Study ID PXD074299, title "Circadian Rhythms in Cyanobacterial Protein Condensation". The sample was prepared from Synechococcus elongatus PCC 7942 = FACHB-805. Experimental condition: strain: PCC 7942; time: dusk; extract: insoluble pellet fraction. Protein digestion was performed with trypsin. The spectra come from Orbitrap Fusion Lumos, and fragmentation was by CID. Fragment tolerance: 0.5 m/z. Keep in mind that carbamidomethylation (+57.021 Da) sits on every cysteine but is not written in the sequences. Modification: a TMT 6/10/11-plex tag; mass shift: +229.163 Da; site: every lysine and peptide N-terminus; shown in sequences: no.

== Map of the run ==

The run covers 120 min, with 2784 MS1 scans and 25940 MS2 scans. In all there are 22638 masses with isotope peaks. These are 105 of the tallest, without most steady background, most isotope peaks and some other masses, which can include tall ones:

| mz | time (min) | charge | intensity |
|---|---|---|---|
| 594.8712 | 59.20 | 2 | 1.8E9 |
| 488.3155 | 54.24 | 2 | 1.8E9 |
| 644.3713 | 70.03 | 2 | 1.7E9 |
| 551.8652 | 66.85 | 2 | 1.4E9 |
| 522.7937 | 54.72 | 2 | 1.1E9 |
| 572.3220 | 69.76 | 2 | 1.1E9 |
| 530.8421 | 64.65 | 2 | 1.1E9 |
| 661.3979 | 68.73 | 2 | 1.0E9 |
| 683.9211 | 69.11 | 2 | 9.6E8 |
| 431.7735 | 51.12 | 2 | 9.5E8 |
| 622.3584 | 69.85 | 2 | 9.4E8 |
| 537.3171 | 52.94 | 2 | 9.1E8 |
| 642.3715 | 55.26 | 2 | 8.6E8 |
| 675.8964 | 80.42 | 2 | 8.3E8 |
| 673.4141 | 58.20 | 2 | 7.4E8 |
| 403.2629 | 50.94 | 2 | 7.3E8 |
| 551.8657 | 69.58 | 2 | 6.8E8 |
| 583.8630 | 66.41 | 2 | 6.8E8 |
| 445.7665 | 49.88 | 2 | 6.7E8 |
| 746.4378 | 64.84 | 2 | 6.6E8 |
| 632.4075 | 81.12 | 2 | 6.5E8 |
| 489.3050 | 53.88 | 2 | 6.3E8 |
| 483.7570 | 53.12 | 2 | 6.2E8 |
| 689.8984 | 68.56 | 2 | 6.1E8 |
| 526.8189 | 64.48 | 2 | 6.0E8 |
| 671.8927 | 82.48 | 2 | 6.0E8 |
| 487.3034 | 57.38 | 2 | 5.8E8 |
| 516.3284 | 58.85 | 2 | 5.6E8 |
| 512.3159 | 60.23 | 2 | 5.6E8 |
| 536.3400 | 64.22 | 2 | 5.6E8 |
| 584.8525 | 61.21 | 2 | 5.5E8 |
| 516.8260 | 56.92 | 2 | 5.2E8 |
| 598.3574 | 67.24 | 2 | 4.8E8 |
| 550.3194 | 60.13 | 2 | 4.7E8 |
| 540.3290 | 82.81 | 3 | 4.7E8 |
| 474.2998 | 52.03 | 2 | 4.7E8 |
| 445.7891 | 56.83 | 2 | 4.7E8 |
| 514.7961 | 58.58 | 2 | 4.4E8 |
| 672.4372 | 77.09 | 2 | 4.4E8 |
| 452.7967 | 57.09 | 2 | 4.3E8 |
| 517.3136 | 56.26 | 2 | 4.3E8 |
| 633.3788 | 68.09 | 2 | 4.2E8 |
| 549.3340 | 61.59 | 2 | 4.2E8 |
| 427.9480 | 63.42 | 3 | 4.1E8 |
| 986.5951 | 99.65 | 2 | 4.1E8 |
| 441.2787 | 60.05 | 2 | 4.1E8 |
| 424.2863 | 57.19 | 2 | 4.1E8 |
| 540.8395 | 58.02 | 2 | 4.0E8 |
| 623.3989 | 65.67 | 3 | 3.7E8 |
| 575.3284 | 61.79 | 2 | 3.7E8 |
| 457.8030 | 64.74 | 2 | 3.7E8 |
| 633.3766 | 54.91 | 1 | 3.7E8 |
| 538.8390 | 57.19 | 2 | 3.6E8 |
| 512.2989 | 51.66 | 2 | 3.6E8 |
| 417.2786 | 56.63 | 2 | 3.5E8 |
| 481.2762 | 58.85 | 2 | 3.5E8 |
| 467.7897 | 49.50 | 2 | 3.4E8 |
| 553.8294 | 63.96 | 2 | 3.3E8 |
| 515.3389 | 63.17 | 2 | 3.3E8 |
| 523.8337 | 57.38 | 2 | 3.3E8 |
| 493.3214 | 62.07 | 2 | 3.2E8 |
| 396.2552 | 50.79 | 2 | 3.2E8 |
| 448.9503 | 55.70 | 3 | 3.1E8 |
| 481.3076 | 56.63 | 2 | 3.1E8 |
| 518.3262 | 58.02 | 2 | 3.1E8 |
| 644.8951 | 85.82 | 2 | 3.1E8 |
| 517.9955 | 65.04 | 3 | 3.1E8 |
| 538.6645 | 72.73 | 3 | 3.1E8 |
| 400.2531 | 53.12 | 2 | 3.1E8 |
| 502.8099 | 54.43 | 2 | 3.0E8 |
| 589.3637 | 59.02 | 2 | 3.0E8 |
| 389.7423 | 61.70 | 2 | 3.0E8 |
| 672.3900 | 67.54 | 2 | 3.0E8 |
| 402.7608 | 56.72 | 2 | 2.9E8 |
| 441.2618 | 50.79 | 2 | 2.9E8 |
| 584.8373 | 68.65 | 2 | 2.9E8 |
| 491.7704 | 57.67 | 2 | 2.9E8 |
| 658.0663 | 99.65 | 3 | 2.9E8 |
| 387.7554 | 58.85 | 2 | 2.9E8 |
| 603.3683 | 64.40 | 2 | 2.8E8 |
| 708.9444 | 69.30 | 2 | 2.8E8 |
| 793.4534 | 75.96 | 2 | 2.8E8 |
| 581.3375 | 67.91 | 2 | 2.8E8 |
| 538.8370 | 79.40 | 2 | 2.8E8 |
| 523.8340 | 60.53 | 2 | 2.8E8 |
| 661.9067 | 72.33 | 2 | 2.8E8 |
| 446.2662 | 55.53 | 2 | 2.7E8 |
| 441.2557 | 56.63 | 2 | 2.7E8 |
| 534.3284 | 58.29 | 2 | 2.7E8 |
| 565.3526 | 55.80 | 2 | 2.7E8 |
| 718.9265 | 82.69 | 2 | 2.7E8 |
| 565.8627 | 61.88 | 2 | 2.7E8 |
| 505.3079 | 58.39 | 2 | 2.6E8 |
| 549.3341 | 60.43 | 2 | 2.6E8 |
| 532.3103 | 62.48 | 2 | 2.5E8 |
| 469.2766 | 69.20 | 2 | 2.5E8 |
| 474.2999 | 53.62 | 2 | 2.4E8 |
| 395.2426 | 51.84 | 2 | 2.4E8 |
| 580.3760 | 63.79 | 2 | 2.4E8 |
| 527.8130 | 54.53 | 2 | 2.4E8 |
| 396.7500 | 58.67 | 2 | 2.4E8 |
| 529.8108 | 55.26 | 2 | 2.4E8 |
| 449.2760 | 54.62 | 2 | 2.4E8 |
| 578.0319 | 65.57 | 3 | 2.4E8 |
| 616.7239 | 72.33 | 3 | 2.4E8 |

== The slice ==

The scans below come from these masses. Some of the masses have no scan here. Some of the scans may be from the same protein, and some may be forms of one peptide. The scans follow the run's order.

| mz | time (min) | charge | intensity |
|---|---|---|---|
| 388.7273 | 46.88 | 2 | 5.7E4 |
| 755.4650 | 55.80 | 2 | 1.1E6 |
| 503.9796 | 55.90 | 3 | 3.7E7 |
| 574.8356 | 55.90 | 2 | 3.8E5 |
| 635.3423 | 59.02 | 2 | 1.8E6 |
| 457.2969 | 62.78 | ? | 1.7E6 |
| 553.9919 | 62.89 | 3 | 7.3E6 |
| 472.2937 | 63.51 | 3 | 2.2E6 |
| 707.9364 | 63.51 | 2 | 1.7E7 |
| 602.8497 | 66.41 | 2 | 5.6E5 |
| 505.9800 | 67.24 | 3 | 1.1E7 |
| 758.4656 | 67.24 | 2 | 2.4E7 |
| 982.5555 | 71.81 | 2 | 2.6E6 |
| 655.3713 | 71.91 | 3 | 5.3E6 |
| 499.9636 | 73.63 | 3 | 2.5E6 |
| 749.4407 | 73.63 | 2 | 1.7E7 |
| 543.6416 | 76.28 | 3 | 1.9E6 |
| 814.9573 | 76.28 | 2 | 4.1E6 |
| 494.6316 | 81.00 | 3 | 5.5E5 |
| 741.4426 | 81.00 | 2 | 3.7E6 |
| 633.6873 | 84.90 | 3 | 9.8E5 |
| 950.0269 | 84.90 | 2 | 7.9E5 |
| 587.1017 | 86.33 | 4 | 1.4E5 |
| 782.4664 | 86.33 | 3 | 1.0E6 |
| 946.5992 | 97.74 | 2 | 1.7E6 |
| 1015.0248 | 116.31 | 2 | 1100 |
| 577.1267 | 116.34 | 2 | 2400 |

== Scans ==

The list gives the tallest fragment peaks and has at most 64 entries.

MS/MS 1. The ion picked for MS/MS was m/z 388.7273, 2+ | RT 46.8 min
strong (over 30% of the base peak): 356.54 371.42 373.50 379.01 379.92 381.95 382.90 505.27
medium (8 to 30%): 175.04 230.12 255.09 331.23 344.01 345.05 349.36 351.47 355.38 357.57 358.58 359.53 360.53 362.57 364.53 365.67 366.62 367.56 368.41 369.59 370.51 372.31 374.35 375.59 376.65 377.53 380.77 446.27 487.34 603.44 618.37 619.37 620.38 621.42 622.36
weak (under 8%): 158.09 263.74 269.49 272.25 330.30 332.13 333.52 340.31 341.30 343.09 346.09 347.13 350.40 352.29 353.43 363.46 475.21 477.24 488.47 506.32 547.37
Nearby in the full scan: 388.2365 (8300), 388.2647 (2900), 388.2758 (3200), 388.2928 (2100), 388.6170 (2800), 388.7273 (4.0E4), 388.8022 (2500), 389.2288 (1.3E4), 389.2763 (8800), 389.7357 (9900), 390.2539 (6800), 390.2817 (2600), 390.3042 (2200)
Hits: none found

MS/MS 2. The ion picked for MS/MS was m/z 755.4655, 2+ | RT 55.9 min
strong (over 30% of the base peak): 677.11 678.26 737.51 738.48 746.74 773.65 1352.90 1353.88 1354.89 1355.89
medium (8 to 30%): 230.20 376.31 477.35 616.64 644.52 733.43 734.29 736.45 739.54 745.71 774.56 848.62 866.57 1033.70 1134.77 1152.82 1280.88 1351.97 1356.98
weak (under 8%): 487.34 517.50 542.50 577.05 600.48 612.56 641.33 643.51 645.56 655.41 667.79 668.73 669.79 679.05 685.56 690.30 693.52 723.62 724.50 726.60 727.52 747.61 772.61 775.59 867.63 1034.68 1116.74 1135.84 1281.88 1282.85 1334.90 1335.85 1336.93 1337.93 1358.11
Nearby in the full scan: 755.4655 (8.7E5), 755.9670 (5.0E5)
Hits:
1. GKEPYTK (prob. 0.98)
Explained peaks: 376.31 y1; 477.35 y2; 612.56 y6^2; 616.64 a2; 644.52 b2; 645.56 b2 isotope; 737.51 y4; 738.48 y4 isotope; 746.74 p-18^2; 773.65 b3; 774.56 b3 isotope; 848.62 y5-18; 866.57 y5; 867.63 y5 isotope; 1033.70 b5; 1034.68 b5 isotope; 1116.74 b6-18; 1134.77 b6; 1135.84 b6 isotope

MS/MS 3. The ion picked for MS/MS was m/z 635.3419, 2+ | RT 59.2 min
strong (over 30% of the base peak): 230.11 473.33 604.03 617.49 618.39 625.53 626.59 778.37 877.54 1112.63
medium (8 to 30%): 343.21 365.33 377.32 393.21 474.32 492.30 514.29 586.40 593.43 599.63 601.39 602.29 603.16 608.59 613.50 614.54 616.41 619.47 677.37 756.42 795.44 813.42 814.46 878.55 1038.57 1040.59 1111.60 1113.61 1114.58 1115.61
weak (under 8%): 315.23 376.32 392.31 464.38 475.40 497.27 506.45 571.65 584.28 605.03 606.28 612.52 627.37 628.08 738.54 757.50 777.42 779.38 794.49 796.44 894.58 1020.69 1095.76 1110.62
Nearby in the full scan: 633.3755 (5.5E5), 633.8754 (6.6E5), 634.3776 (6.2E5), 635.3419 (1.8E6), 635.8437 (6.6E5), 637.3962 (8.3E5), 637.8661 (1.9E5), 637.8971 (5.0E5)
Hits:
1. YVTYGPQGR (prob. 0.99)
Explained peaks: 343.21 y3-17; 365.33 a1; 393.21 b1; 464.38 a2; 492.30 b2; 497.27 y5-17; 514.29 y5; 593.43 b3; 677.37 y6; 738.54 b4-18; 756.42 b4; 757.50 b4 isotope; 778.37 y7; 779.38 y7 isotope; 795.44 b5-18; 813.42 b5; 814.46 b5 isotope; 877.54 y8; 878.55 y8 isotope; 1020.69 b7-18; 1038.57 b7

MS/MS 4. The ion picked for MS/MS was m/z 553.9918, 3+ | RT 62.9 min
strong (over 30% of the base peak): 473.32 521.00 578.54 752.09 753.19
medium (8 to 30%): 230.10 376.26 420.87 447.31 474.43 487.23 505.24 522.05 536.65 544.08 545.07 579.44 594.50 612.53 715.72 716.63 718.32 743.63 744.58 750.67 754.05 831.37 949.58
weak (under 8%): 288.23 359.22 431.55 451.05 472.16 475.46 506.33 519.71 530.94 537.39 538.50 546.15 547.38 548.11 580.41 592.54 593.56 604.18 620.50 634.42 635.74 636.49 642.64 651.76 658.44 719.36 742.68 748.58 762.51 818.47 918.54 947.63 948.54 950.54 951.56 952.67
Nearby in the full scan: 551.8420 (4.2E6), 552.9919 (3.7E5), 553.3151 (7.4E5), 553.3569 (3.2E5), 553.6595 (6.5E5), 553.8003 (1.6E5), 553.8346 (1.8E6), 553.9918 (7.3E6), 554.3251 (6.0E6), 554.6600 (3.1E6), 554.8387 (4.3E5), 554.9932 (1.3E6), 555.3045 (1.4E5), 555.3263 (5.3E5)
Hits:
1. CDVNISIRPK (prob. 0.99)
Explained peaks: 359.22 y1-17; 376.26 y1; 473.32 y2; 474.43 y2 isotope; 487.23 b2-18; 505.24 b2; 506.33 b2 isotope; 578.54 y8^2; 594.50 b8^2; 718.32 b4; 719.36 b4 isotope; 831.37 b5; 918.54 b6

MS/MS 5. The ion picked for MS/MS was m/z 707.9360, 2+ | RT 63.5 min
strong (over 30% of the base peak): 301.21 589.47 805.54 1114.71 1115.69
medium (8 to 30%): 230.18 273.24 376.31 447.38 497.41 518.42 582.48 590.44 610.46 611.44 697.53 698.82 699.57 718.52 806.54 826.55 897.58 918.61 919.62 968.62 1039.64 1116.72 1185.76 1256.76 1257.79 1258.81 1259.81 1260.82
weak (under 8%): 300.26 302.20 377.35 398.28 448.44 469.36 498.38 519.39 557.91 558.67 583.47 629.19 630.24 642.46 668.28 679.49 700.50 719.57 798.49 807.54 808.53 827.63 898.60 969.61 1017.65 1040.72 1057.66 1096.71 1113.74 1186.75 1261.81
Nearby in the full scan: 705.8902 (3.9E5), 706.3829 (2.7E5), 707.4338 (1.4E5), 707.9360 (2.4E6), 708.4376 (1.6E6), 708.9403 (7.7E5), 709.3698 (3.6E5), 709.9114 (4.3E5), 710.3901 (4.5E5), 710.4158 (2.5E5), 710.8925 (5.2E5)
Hits:
1. APVISEAAAK (prob. 0.99)
Explained peaks: 273.24 a1; 301.21 b1; 376.31 y1; 377.35 y1 isotope; 398.28 b2; 447.38 y2; 448.44 y2 isotope; 469.36 a3; 497.41 b3; 498.38 b3 isotope; 518.42 y3; 519.39 y3 isotope; 557.91 y9^2; 582.48 a4; 589.47 y4; 590.44 y4 isotope; 610.46 b4; 611.44 b4 isotope; 679.49 b5-18; 697.53 b5; 698.82 p-18^2; 718.52 y5; 719.57 y5 isotope; 798.49 a6; 805.54 y6; 806.54 y6 isotope; 826.55 b6; 827.63 b6 isotope; 897.58 b7; 898.60 b7 isotope; 918.61 y7; 919.62 y7 isotope; 968.62 b8; 969.61 b8 isotope; 1017.65 y8; 1039.64 b9; 1040.72 b9 isotope; 1096.71 y9-18; 1114.71 y9; 1115.69 y9 isotope

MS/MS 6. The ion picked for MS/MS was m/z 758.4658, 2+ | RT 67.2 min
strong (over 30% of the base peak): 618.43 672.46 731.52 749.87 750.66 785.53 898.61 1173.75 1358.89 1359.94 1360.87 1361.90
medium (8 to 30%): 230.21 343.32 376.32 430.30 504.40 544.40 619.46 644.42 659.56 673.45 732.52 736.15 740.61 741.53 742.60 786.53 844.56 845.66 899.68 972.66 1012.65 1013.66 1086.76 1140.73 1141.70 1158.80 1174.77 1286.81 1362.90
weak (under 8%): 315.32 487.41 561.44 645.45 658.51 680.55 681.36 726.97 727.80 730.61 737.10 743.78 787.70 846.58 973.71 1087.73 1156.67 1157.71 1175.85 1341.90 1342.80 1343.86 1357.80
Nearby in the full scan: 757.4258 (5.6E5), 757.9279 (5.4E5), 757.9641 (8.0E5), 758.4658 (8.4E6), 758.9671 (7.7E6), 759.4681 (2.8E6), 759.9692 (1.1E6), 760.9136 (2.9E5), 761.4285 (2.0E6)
Hits:
1. LSNQILNQK (prob. 0.99)
Explained peaks: 315.32 a1; 343.32 b1; 376.32 y1; 430.30 b2; 487.41 y2-17; 504.40 y2; 544.40 b3; 618.43 y3; 619.46 y3 isotope; 644.42 a4; 672.46 b4; 673.45 b4 isotope; 731.52 y4; 732.52 y4 isotope; 749.87 p-18^2; 785.53 b5; 786.53 b5 isotope; 844.56 y5; 845.66 y5 isotope; 898.61 b6; 899.68 b6 isotope; 972.66 y6; 973.71 y6 isotope; 1012.65 b7; 1013.66 b7 isotope; 1086.76 y7; 1087.73 y7 isotope; 1140.73 b8; 1141.70 b8 isotope; 1156.67 y8-17; 1157.71 y8-17 isotope; 1173.75 y8; 1174.77 y8 isotope

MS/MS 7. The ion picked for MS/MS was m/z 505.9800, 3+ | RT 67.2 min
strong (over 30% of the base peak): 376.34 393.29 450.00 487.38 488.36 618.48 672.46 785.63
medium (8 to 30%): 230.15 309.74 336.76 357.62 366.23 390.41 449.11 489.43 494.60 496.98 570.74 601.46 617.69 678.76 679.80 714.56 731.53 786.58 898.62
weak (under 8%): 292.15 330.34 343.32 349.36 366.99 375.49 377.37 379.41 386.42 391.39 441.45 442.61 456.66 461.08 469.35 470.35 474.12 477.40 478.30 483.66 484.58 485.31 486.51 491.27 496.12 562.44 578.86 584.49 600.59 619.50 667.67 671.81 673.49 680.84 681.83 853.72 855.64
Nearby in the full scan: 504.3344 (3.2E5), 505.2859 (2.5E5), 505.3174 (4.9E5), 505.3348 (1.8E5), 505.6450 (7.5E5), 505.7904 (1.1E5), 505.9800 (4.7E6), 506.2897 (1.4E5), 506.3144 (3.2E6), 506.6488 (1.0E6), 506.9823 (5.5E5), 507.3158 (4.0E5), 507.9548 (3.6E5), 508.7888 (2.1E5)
Same neutral mass as scan 6, at another charge and at about the same time. Shared peaks include scan 6's b1, b4, b5, b6, y1, y3 and y4.
Hits:
1. LSNQILNQK (prob. 0.99)
Explained peaks: 309.74 y3^2; 336.76 b4^2; 343.32 b1; 366.23 y4^2; 376.34 y1; 377.37 y1 isotope; 393.29 b5^2; 450.00 b6^2; 570.74 b8^2; 601.46 y3-17; 618.48 y3; 619.50 y3 isotope; 672.46 b4; 673.49 b4 isotope; 731.53 y4; 785.63 b5; 786.58 b5 isotope; 898.62 b6

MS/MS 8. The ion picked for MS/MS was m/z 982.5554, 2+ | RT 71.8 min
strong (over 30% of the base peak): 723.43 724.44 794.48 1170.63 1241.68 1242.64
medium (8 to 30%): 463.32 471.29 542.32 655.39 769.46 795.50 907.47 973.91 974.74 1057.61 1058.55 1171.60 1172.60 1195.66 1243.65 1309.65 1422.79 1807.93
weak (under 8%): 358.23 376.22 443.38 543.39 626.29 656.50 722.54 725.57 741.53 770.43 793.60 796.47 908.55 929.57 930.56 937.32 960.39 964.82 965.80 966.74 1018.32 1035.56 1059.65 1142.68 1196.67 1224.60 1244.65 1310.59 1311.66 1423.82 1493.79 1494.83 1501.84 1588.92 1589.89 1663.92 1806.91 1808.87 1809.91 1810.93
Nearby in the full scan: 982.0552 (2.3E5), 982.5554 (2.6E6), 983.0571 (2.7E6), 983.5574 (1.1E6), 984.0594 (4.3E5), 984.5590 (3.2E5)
Hits:
1. AGLALNCQIAPYSK (prob. 0.99)
Explained peaks: 376.22 y1; 443.38 a3; 463.32 y2; 471.29 b3; 542.32 b4; 543.39 b4 isotope; 626.29 y3; 655.39 b5; 656.50 b5 isotope; 723.43 y4; 724.44 y4 isotope; 741.53 a6; 769.46 b6; 770.43 b6 isotope; 794.48 y5; 795.50 y5 isotope; 907.47 y6; 908.55 y6 isotope; 929.57 b7; 930.56 b7 isotope; 1035.56 y7; 1057.61 b8; 1058.55 b8 isotope; 1142.68 a9; 1170.63 b9; 1171.60 b9 isotope; 1195.66 y8; 1196.67 y8 isotope; 1224.60 b10-17; 1241.68 b10; 1242.64 b10 isotope; 1309.65 y9; 1310.59 y9 isotope; 1422.79 y10; 1423.82 y10 isotope; 1493.79 y11; 1494.83 y11 isotope; 1501.84 b12; 1663.92 y13

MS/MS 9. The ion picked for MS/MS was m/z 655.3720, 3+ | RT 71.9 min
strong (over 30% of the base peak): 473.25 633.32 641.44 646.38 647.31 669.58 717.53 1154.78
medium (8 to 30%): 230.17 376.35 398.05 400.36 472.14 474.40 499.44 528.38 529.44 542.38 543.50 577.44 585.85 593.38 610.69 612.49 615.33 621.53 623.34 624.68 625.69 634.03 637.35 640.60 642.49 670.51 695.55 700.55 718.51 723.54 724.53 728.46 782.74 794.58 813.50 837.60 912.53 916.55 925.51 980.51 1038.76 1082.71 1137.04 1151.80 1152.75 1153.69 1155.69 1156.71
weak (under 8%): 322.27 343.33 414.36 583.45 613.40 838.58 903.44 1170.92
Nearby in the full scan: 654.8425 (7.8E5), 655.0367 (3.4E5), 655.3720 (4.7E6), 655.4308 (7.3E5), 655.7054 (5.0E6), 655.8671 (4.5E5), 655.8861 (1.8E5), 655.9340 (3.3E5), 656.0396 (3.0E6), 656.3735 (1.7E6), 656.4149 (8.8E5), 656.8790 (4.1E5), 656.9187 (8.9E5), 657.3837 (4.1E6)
Same neutral mass as scan 8, in a different charge state and at about the same time. Recurring here: scan 8's b4, b9, y1, y4 and y5.
Hits:
1. AGLALNCQIAPYSK (prob. 0.90)
Explained peaks: 376.35 y1; 542.38 b4; 543.50 b4 isotope; 585.85 b9^2; 612.49 b10-18^2; 621.53 b10^2; 637.35 b5-18; 646.38 y9-18^2; 669.58 b11^2; 723.54 y4; 724.53 y4 isotope; 794.58 y5; 1170.92 b9

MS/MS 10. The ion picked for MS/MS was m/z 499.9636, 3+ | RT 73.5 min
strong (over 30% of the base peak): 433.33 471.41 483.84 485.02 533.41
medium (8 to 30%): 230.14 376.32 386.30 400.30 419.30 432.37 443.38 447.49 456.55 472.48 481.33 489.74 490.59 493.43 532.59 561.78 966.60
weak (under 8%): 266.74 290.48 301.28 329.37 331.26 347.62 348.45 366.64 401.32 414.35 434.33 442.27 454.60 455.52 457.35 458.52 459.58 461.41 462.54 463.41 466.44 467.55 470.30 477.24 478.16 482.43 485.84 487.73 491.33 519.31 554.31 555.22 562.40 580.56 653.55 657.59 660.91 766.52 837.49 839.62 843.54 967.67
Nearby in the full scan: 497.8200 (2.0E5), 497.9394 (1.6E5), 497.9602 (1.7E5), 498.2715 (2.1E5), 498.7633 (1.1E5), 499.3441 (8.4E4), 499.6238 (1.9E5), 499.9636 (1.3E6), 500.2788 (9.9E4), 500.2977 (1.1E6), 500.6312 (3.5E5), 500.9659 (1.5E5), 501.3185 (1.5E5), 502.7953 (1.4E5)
Hits:
1. M[+15.9949]LYLAEVGK (prob. 0.99)
Explained peaks: 331.26 y4^2; 376.32 y1; 419.30 b5^2; 433.33 y2; 434.33 y2 isotope; 483.84 b6^2; 532.59 y3; 533.41 b7^2; 561.78 b8^2 or y8^2; 653.55 b3; 766.52 b4; 837.49 b5; 966.60 b6; 967.67 b6 isotope

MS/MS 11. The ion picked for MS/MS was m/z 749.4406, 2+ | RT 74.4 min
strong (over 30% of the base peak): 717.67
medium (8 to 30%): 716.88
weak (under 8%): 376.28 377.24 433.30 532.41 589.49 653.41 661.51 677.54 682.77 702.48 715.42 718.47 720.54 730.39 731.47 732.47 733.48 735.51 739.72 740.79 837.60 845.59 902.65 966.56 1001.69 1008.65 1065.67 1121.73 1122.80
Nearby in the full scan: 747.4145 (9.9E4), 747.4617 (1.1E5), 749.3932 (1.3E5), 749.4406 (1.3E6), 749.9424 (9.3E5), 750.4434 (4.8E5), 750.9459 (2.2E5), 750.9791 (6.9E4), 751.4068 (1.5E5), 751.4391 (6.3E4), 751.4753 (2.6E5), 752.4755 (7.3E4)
The same neutral mass as scan 10, at another charge. Shared peaks include that scan's b6, y1, y2 and y3.
Hits:
1. M[+15.9949]LYLAEVGK (prob. 0.90)
Explained peaks: 376.28 y1; 433.30 y2; 532.41 y3; 732.47 y5; 733.48 y5 isotope; 845.59 y6; 966.56 b6; 1065.67 b7

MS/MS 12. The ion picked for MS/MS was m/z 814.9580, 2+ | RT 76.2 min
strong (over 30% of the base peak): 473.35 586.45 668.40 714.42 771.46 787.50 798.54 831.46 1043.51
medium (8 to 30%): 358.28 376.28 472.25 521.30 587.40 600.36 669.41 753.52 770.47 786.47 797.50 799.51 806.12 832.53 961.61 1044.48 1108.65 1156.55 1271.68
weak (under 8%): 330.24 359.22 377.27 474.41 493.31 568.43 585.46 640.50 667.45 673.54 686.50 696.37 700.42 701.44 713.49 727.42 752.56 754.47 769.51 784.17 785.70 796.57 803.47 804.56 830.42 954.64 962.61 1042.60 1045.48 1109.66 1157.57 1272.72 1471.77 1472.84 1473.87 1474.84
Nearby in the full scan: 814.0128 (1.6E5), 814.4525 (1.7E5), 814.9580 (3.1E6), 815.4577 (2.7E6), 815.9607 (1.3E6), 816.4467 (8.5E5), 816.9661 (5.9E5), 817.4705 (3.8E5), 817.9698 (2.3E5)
Hits:
1. QYFYPDLPK (prob. 0.99)
Explained peaks: 330.24 a1; 358.28 b1; 376.28 y1; 377.27 y1 isotope; 472.25 y6-18^2; 473.35 y2; 474.41 y2 isotope; 493.31 a2; 521.30 b2; 568.43 y3-18; 586.45 y3; 587.40 y3 isotope; 640.50 a3; 668.40 b3; 669.41 b3 isotope; 701.44 y4; 798.54 y5; 799.51 y5 isotope; 803.47 a4; 806.12 p-18^2; 831.46 b4; 832.53 b4 isotope; 961.61 y6; 962.61 y6 isotope; 1043.51 b6; 1044.48 b6 isotope; 1108.65 y7; 1109.66 y7 isotope; 1156.55 b7; 1157.57 b7 isotope; 1271.68 y8; 1272.72 y8 isotope

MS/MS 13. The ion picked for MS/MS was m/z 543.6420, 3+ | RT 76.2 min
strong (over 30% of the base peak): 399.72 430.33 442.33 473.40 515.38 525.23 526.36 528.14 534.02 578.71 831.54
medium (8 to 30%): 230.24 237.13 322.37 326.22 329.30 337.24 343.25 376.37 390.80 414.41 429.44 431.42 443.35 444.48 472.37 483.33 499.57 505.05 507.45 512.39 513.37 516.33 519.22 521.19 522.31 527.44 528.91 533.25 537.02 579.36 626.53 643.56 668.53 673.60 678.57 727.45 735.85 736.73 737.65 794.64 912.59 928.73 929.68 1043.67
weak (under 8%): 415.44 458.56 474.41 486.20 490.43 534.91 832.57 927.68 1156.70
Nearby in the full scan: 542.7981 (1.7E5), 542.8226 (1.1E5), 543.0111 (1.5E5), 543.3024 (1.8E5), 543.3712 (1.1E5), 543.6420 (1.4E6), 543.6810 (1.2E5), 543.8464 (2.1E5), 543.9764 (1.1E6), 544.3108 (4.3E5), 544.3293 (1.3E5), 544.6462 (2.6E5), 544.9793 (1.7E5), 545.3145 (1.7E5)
The same neutral mass as scan 12, in a different charge state and at about the same time. Shared peaks include scan 12's b2, b3, b4, b6, b7, y1 and y2.
Hits:
1. QYFYPDLPK (prob. 0.99)
Explained peaks: 376.37 y1; 399.72 y5^2; 473.40 y2; 474.41 y2 isotope; 513.37 b6-18^2; 521.19 b2; 522.31 b6^2; 578.71 b7^2; 668.53 b3; 831.54 b4; 832.57 b4 isotope; 928.73 b5; 1043.67 b6; 1156.70 b7

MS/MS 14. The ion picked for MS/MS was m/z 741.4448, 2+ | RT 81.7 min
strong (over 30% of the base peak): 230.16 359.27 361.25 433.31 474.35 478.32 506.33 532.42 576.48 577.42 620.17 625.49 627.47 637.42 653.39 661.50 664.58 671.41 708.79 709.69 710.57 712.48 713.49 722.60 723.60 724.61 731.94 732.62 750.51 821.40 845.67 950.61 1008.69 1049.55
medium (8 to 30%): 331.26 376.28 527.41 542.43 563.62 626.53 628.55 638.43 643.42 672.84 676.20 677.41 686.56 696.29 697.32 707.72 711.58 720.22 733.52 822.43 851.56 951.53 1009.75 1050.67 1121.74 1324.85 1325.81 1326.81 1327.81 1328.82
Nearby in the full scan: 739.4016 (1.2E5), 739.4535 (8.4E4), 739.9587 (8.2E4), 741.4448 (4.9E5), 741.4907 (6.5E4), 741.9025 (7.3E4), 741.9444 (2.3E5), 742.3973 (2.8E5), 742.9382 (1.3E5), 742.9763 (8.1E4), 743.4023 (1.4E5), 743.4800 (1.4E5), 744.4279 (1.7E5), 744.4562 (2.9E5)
Against scan 11, the neutral mass is about 15.99 Da lighter. Shared peaks include that scan's y1, y2, y3 and y6. Shifted by that mass: scan 11's b6 to 950.61, b7 to 1049.55.
Hits:
1. MLYLAEVGK (prob. 0.99)
Explained peaks: 331.26 y4^2; 361.25 b1; 376.28 y1; 433.31 y2; 474.35 b2; 532.42 y3; 637.42 b3; 638.43 b3 isotope; 643.42 y4-18; 661.50 y4; 750.51 b4; 821.40 b5; 822.43 b5 isotope; 845.67 y6; 950.61 b6; 951.53 b6 isotope; 1008.69 y7; 1009.75 y7 isotope; 1049.55 b7; 1050.67 b7 isotope; 1121.74 y8

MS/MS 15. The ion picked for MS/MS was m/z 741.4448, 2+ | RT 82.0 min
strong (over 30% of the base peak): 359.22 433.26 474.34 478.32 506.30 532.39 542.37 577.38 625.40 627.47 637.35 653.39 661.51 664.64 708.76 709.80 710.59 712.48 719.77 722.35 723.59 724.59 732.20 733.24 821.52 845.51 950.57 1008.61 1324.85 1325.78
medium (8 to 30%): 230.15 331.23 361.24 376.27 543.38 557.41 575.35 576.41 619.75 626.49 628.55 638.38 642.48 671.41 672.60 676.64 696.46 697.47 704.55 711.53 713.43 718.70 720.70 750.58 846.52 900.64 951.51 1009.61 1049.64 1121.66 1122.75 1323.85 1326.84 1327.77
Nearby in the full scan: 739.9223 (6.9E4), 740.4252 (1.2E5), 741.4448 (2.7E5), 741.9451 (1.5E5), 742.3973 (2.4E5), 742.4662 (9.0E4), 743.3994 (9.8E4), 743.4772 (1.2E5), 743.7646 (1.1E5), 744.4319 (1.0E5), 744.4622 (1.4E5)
The same precursor as scan 14 and at about the same time. Recurring here: scan 14's y1, y2, y3, y4, y4^2, y6, y7 and y8.
Hits:
1. MLYLAEVGK (prob. 0.99)
Explained peaks: 331.23 y4^2; 361.24 b1; 376.27 y1; 433.26 y2; 474.34 b2; 532.39 y3; 637.35 b3; 638.38 b3 isotope; 661.51 y4; 732.20 p-18^2; 750.58 b4; 821.52 b5; 845.51 y6; 846.52 y6 isotope; 950.57 b6; 951.51 b6 isotope; 1008.61 y7; 1009.61 y7 isotope; 1049.64 b7; 1121.66 y8; 1122.75 y8 isotope

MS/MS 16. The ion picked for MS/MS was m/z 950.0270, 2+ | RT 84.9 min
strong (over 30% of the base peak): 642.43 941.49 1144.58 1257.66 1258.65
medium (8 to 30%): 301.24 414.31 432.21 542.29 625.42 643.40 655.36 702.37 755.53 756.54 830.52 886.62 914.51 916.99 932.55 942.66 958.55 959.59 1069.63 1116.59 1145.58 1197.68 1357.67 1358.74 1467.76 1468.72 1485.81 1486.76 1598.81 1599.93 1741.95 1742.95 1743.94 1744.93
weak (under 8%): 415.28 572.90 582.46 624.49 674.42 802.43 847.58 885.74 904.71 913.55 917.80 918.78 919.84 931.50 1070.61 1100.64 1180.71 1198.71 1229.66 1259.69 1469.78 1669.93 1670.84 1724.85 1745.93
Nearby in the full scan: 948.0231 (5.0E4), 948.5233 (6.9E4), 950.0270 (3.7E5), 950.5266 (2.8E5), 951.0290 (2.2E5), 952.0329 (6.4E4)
Hits:
1. ALQCQQWLPLSLGR (prob. 0.99)
Explained peaks: 301.24 b1; 414.31 b2; 432.21 y4; 542.29 b3; 624.49 y6-18; 625.42 y6-17; 642.43 y6; 643.40 y6 isotope; 674.42 a4; 702.37 b4; 755.53 y7; 756.54 y7 isotope; 802.43 a5; 830.52 b5; 958.55 b6; 959.59 b6 isotope; 1069.63 y9; 1070.61 y9 isotope; 1116.59 a7; 1144.58 b7; 1145.58 b7 isotope; 1180.71 y10-17; 1197.68 y10; 1198.71 y10 isotope; 1229.66 a8; 1257.66 b8; 1258.65 b8 isotope; 1357.67 y11; 1358.74 y11 isotope; 1467.76 b10; 1485.81 y12; 1486.76 y12 isotope; 1598.81 y13; 1599.93 y13 isotope; 1724.85 b13

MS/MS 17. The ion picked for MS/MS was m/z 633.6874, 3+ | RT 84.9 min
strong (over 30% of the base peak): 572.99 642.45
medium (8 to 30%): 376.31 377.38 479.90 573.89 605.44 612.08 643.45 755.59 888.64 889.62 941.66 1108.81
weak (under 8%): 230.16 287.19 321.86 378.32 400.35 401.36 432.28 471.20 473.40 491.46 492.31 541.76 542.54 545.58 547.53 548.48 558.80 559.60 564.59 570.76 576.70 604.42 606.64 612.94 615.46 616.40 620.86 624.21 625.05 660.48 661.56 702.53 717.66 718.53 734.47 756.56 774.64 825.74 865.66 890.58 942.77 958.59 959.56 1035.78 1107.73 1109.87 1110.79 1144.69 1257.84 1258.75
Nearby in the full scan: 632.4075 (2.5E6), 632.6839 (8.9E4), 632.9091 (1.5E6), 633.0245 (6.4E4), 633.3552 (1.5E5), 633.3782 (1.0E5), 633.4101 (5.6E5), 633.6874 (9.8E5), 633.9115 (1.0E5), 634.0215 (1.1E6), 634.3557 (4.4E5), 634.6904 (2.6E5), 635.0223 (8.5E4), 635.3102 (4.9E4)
Same neutral mass as scan 16, in a different charge state and at about the same time. Shared peaks include scan 16's b4, b6, b7, b8, y4, y6 and y7.
Hits:
1. ALQCQQWLPLSLGR (prob. 0.99)
Explained peaks: 432.28 y4; 479.90 b6^2; 545.58 y5; 572.99 b7^2; 642.45 y6; 643.45 y6 isotope; 702.53 b4; 755.59 y7; 756.56 y7 isotope; 941.66 y8; 942.77 y8 isotope; 958.59 b6; 959.56 b6 isotope; 1144.69 b7; 1257.84 b8; 1258.75 b8 isotope

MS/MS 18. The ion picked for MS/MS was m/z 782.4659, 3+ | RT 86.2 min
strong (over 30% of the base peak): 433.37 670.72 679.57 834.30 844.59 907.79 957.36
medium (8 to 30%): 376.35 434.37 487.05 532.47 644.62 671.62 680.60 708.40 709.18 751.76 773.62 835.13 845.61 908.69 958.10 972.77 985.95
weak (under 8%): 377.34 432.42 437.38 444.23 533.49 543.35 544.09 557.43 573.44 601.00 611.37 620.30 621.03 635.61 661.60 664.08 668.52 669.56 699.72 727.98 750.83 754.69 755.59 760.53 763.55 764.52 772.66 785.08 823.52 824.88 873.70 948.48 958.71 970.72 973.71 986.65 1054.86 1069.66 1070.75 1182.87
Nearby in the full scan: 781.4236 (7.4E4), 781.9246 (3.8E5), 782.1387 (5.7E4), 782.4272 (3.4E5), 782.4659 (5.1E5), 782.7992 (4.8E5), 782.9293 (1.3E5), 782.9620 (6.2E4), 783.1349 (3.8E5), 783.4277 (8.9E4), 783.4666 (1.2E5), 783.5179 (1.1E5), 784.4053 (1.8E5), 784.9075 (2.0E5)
Hits:
1. TIESLAPIQGSQLVFVGK (prob. 0.99)
Explained peaks: 376.35 y1; 377.34 y1 isotope; 433.37 y2; 434.37 y2 isotope; 532.47 y3; 533.49 y3 isotope; 573.44 b3; 664.08 b11^2; 679.57 y4; 680.60 y4 isotope; 727.98 b12^2; 751.76 y12^2; 755.59 b5-18; 760.53 y5-18; 773.62 b5; 834.30 b14^2; 844.59 b6; 845.61 b6 isotope; 873.70 y6-18; 907.79 b15^2; 957.36 b16^2; 985.95 b17^2; 1054.86 b8; 1182.87 b9

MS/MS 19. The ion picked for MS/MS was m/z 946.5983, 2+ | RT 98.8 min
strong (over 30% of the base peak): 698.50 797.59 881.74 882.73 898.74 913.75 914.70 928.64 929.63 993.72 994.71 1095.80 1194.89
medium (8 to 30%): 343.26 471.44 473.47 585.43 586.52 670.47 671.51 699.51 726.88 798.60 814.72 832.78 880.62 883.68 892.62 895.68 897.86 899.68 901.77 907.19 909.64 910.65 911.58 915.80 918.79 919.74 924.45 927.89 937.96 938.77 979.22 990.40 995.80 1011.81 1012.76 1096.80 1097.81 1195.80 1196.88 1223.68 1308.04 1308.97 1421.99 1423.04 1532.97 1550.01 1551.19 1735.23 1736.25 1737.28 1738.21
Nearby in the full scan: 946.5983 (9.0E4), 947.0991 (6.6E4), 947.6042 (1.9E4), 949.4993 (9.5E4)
Hits:
1. LQNLVTIPLGLNVLR (prob. 0.99)
Explained peaks: 343.26 b1; 471.44 b2; 585.43 b3; 586.52 b3 isotope; 670.47 a4; 671.51 y6; 698.50 b4; 699.51 b4 isotope; 797.59 b5; 798.60 b5 isotope; 880.62 b6-18; 881.74 y8; 882.73 y8 isotope; 898.74 b6; 899.68 b6 isotope; 937.96 p-18^2; 993.72 b7-18; 994.71 y9; 995.80 y9 isotope; 1011.81 b7; 1012.76 b7 isotope; 1095.80 y10; 1096.80 y10 isotope; 1194.89 y11; 1195.80 y11 isotope; 1308.04 y12; 1421.99 y13; 1532.97 y14-17; 1550.01 y14; 1551.19 y14 isotope

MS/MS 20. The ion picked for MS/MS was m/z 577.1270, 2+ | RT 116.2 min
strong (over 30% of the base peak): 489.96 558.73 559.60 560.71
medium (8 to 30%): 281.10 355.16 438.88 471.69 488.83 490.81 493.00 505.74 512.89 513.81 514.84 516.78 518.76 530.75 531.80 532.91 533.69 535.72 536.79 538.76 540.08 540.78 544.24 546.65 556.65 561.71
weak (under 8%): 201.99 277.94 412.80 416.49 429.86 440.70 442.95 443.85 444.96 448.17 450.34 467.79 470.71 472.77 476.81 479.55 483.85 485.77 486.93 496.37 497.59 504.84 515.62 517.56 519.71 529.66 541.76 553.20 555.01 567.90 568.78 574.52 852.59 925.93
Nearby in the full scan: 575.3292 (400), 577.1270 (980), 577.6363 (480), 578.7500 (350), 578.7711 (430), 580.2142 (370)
Hits: no confident match

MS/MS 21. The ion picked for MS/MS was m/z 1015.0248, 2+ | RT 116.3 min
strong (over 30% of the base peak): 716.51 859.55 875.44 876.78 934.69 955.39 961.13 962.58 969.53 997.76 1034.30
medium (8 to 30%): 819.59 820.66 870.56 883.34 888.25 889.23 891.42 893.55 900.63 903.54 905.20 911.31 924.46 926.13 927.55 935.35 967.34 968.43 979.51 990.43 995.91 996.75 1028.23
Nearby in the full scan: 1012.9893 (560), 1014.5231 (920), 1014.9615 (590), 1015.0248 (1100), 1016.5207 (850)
Hits: none found

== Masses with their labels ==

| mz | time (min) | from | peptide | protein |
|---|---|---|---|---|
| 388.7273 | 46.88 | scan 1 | no label | - |
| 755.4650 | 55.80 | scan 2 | GKEPYTK | gatB |
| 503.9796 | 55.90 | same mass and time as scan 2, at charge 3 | GKEPYTK | gatB |
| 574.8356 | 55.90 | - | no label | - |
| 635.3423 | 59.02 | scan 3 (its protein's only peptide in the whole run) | YVTYGPQGR | F420-0:Gamma-glutamyl ligase (Q31KI9) (rests on one peptide) |
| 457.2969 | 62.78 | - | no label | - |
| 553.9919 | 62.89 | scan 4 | CDVNISIRPK | gatB |
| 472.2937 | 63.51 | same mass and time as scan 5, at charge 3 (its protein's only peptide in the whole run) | APVISEAAAK | DUF2214 domain-containing protein (Q31MN1) (rests on one peptide) |
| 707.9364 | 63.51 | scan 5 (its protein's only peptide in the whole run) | APVISEAAAK | DUF2214 domain-containing protein (Q31MN1) (rests on one peptide) |
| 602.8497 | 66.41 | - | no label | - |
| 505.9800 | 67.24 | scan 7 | LSNQILNQK | gatB |
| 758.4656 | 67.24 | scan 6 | LSNQILNQK | gatB |
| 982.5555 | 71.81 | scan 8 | AGLALNCQIAPYSK | gatB |
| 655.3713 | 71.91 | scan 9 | AGLALNCQIAPYSK | gatB |
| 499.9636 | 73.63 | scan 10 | M[+15.9949]LYLAEVGK | Uncharacterized protein (Q31P50) |
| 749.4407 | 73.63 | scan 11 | M[+15.9949]LYLAEVGK | Uncharacterized protein (Q31P50) |
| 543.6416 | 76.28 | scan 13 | QYFYPDLPK | gatB |
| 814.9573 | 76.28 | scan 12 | QYFYPDLPK | gatB |
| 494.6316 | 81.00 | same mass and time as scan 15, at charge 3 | MLYLAEVGK | Uncharacterized protein (Q31P50) |
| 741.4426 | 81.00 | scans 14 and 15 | MLYLAEVGK | Uncharacterized protein (Q31P50) |
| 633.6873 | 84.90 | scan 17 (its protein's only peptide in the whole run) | ALQCQQWLPLSLGR | Uncharacterized protein (Q31NQ8) (rests on one peptide) |
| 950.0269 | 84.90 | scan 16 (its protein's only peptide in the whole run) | ALQCQQWLPLSLGR | Uncharacterized protein (Q31NQ8) (rests on one peptide) |
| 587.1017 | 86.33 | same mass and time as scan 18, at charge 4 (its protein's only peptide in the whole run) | TIESLAPIQGSQLVFVGK | DUF3598 domain-containing protein (Q31QR3) (rests on one peptide) |
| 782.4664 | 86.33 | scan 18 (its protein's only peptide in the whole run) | TIESLAPIQGSQLVFVGK | DUF3598 domain-containing protein (Q31QR3) (rests on one peptide) |
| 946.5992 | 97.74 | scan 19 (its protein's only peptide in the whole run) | LQNLVTIPLGLNVLR | Photosystem I assembly BtpA (Q31K76) (rests on one peptide) |
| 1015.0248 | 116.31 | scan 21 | no label | - |
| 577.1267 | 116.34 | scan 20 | no label | - |

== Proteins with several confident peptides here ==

- Scans 2, 4, 6, 7, 8, 9, 12 and 13: 5 peptides of Aspartyl/glutamyl-tRNA(Asn/Gln) amidotransferase subunit B (gatB, Q31S19). These scans cover residues 70-83, 88-96, 121-127, 211-220 and 483-491 of its 494 residues.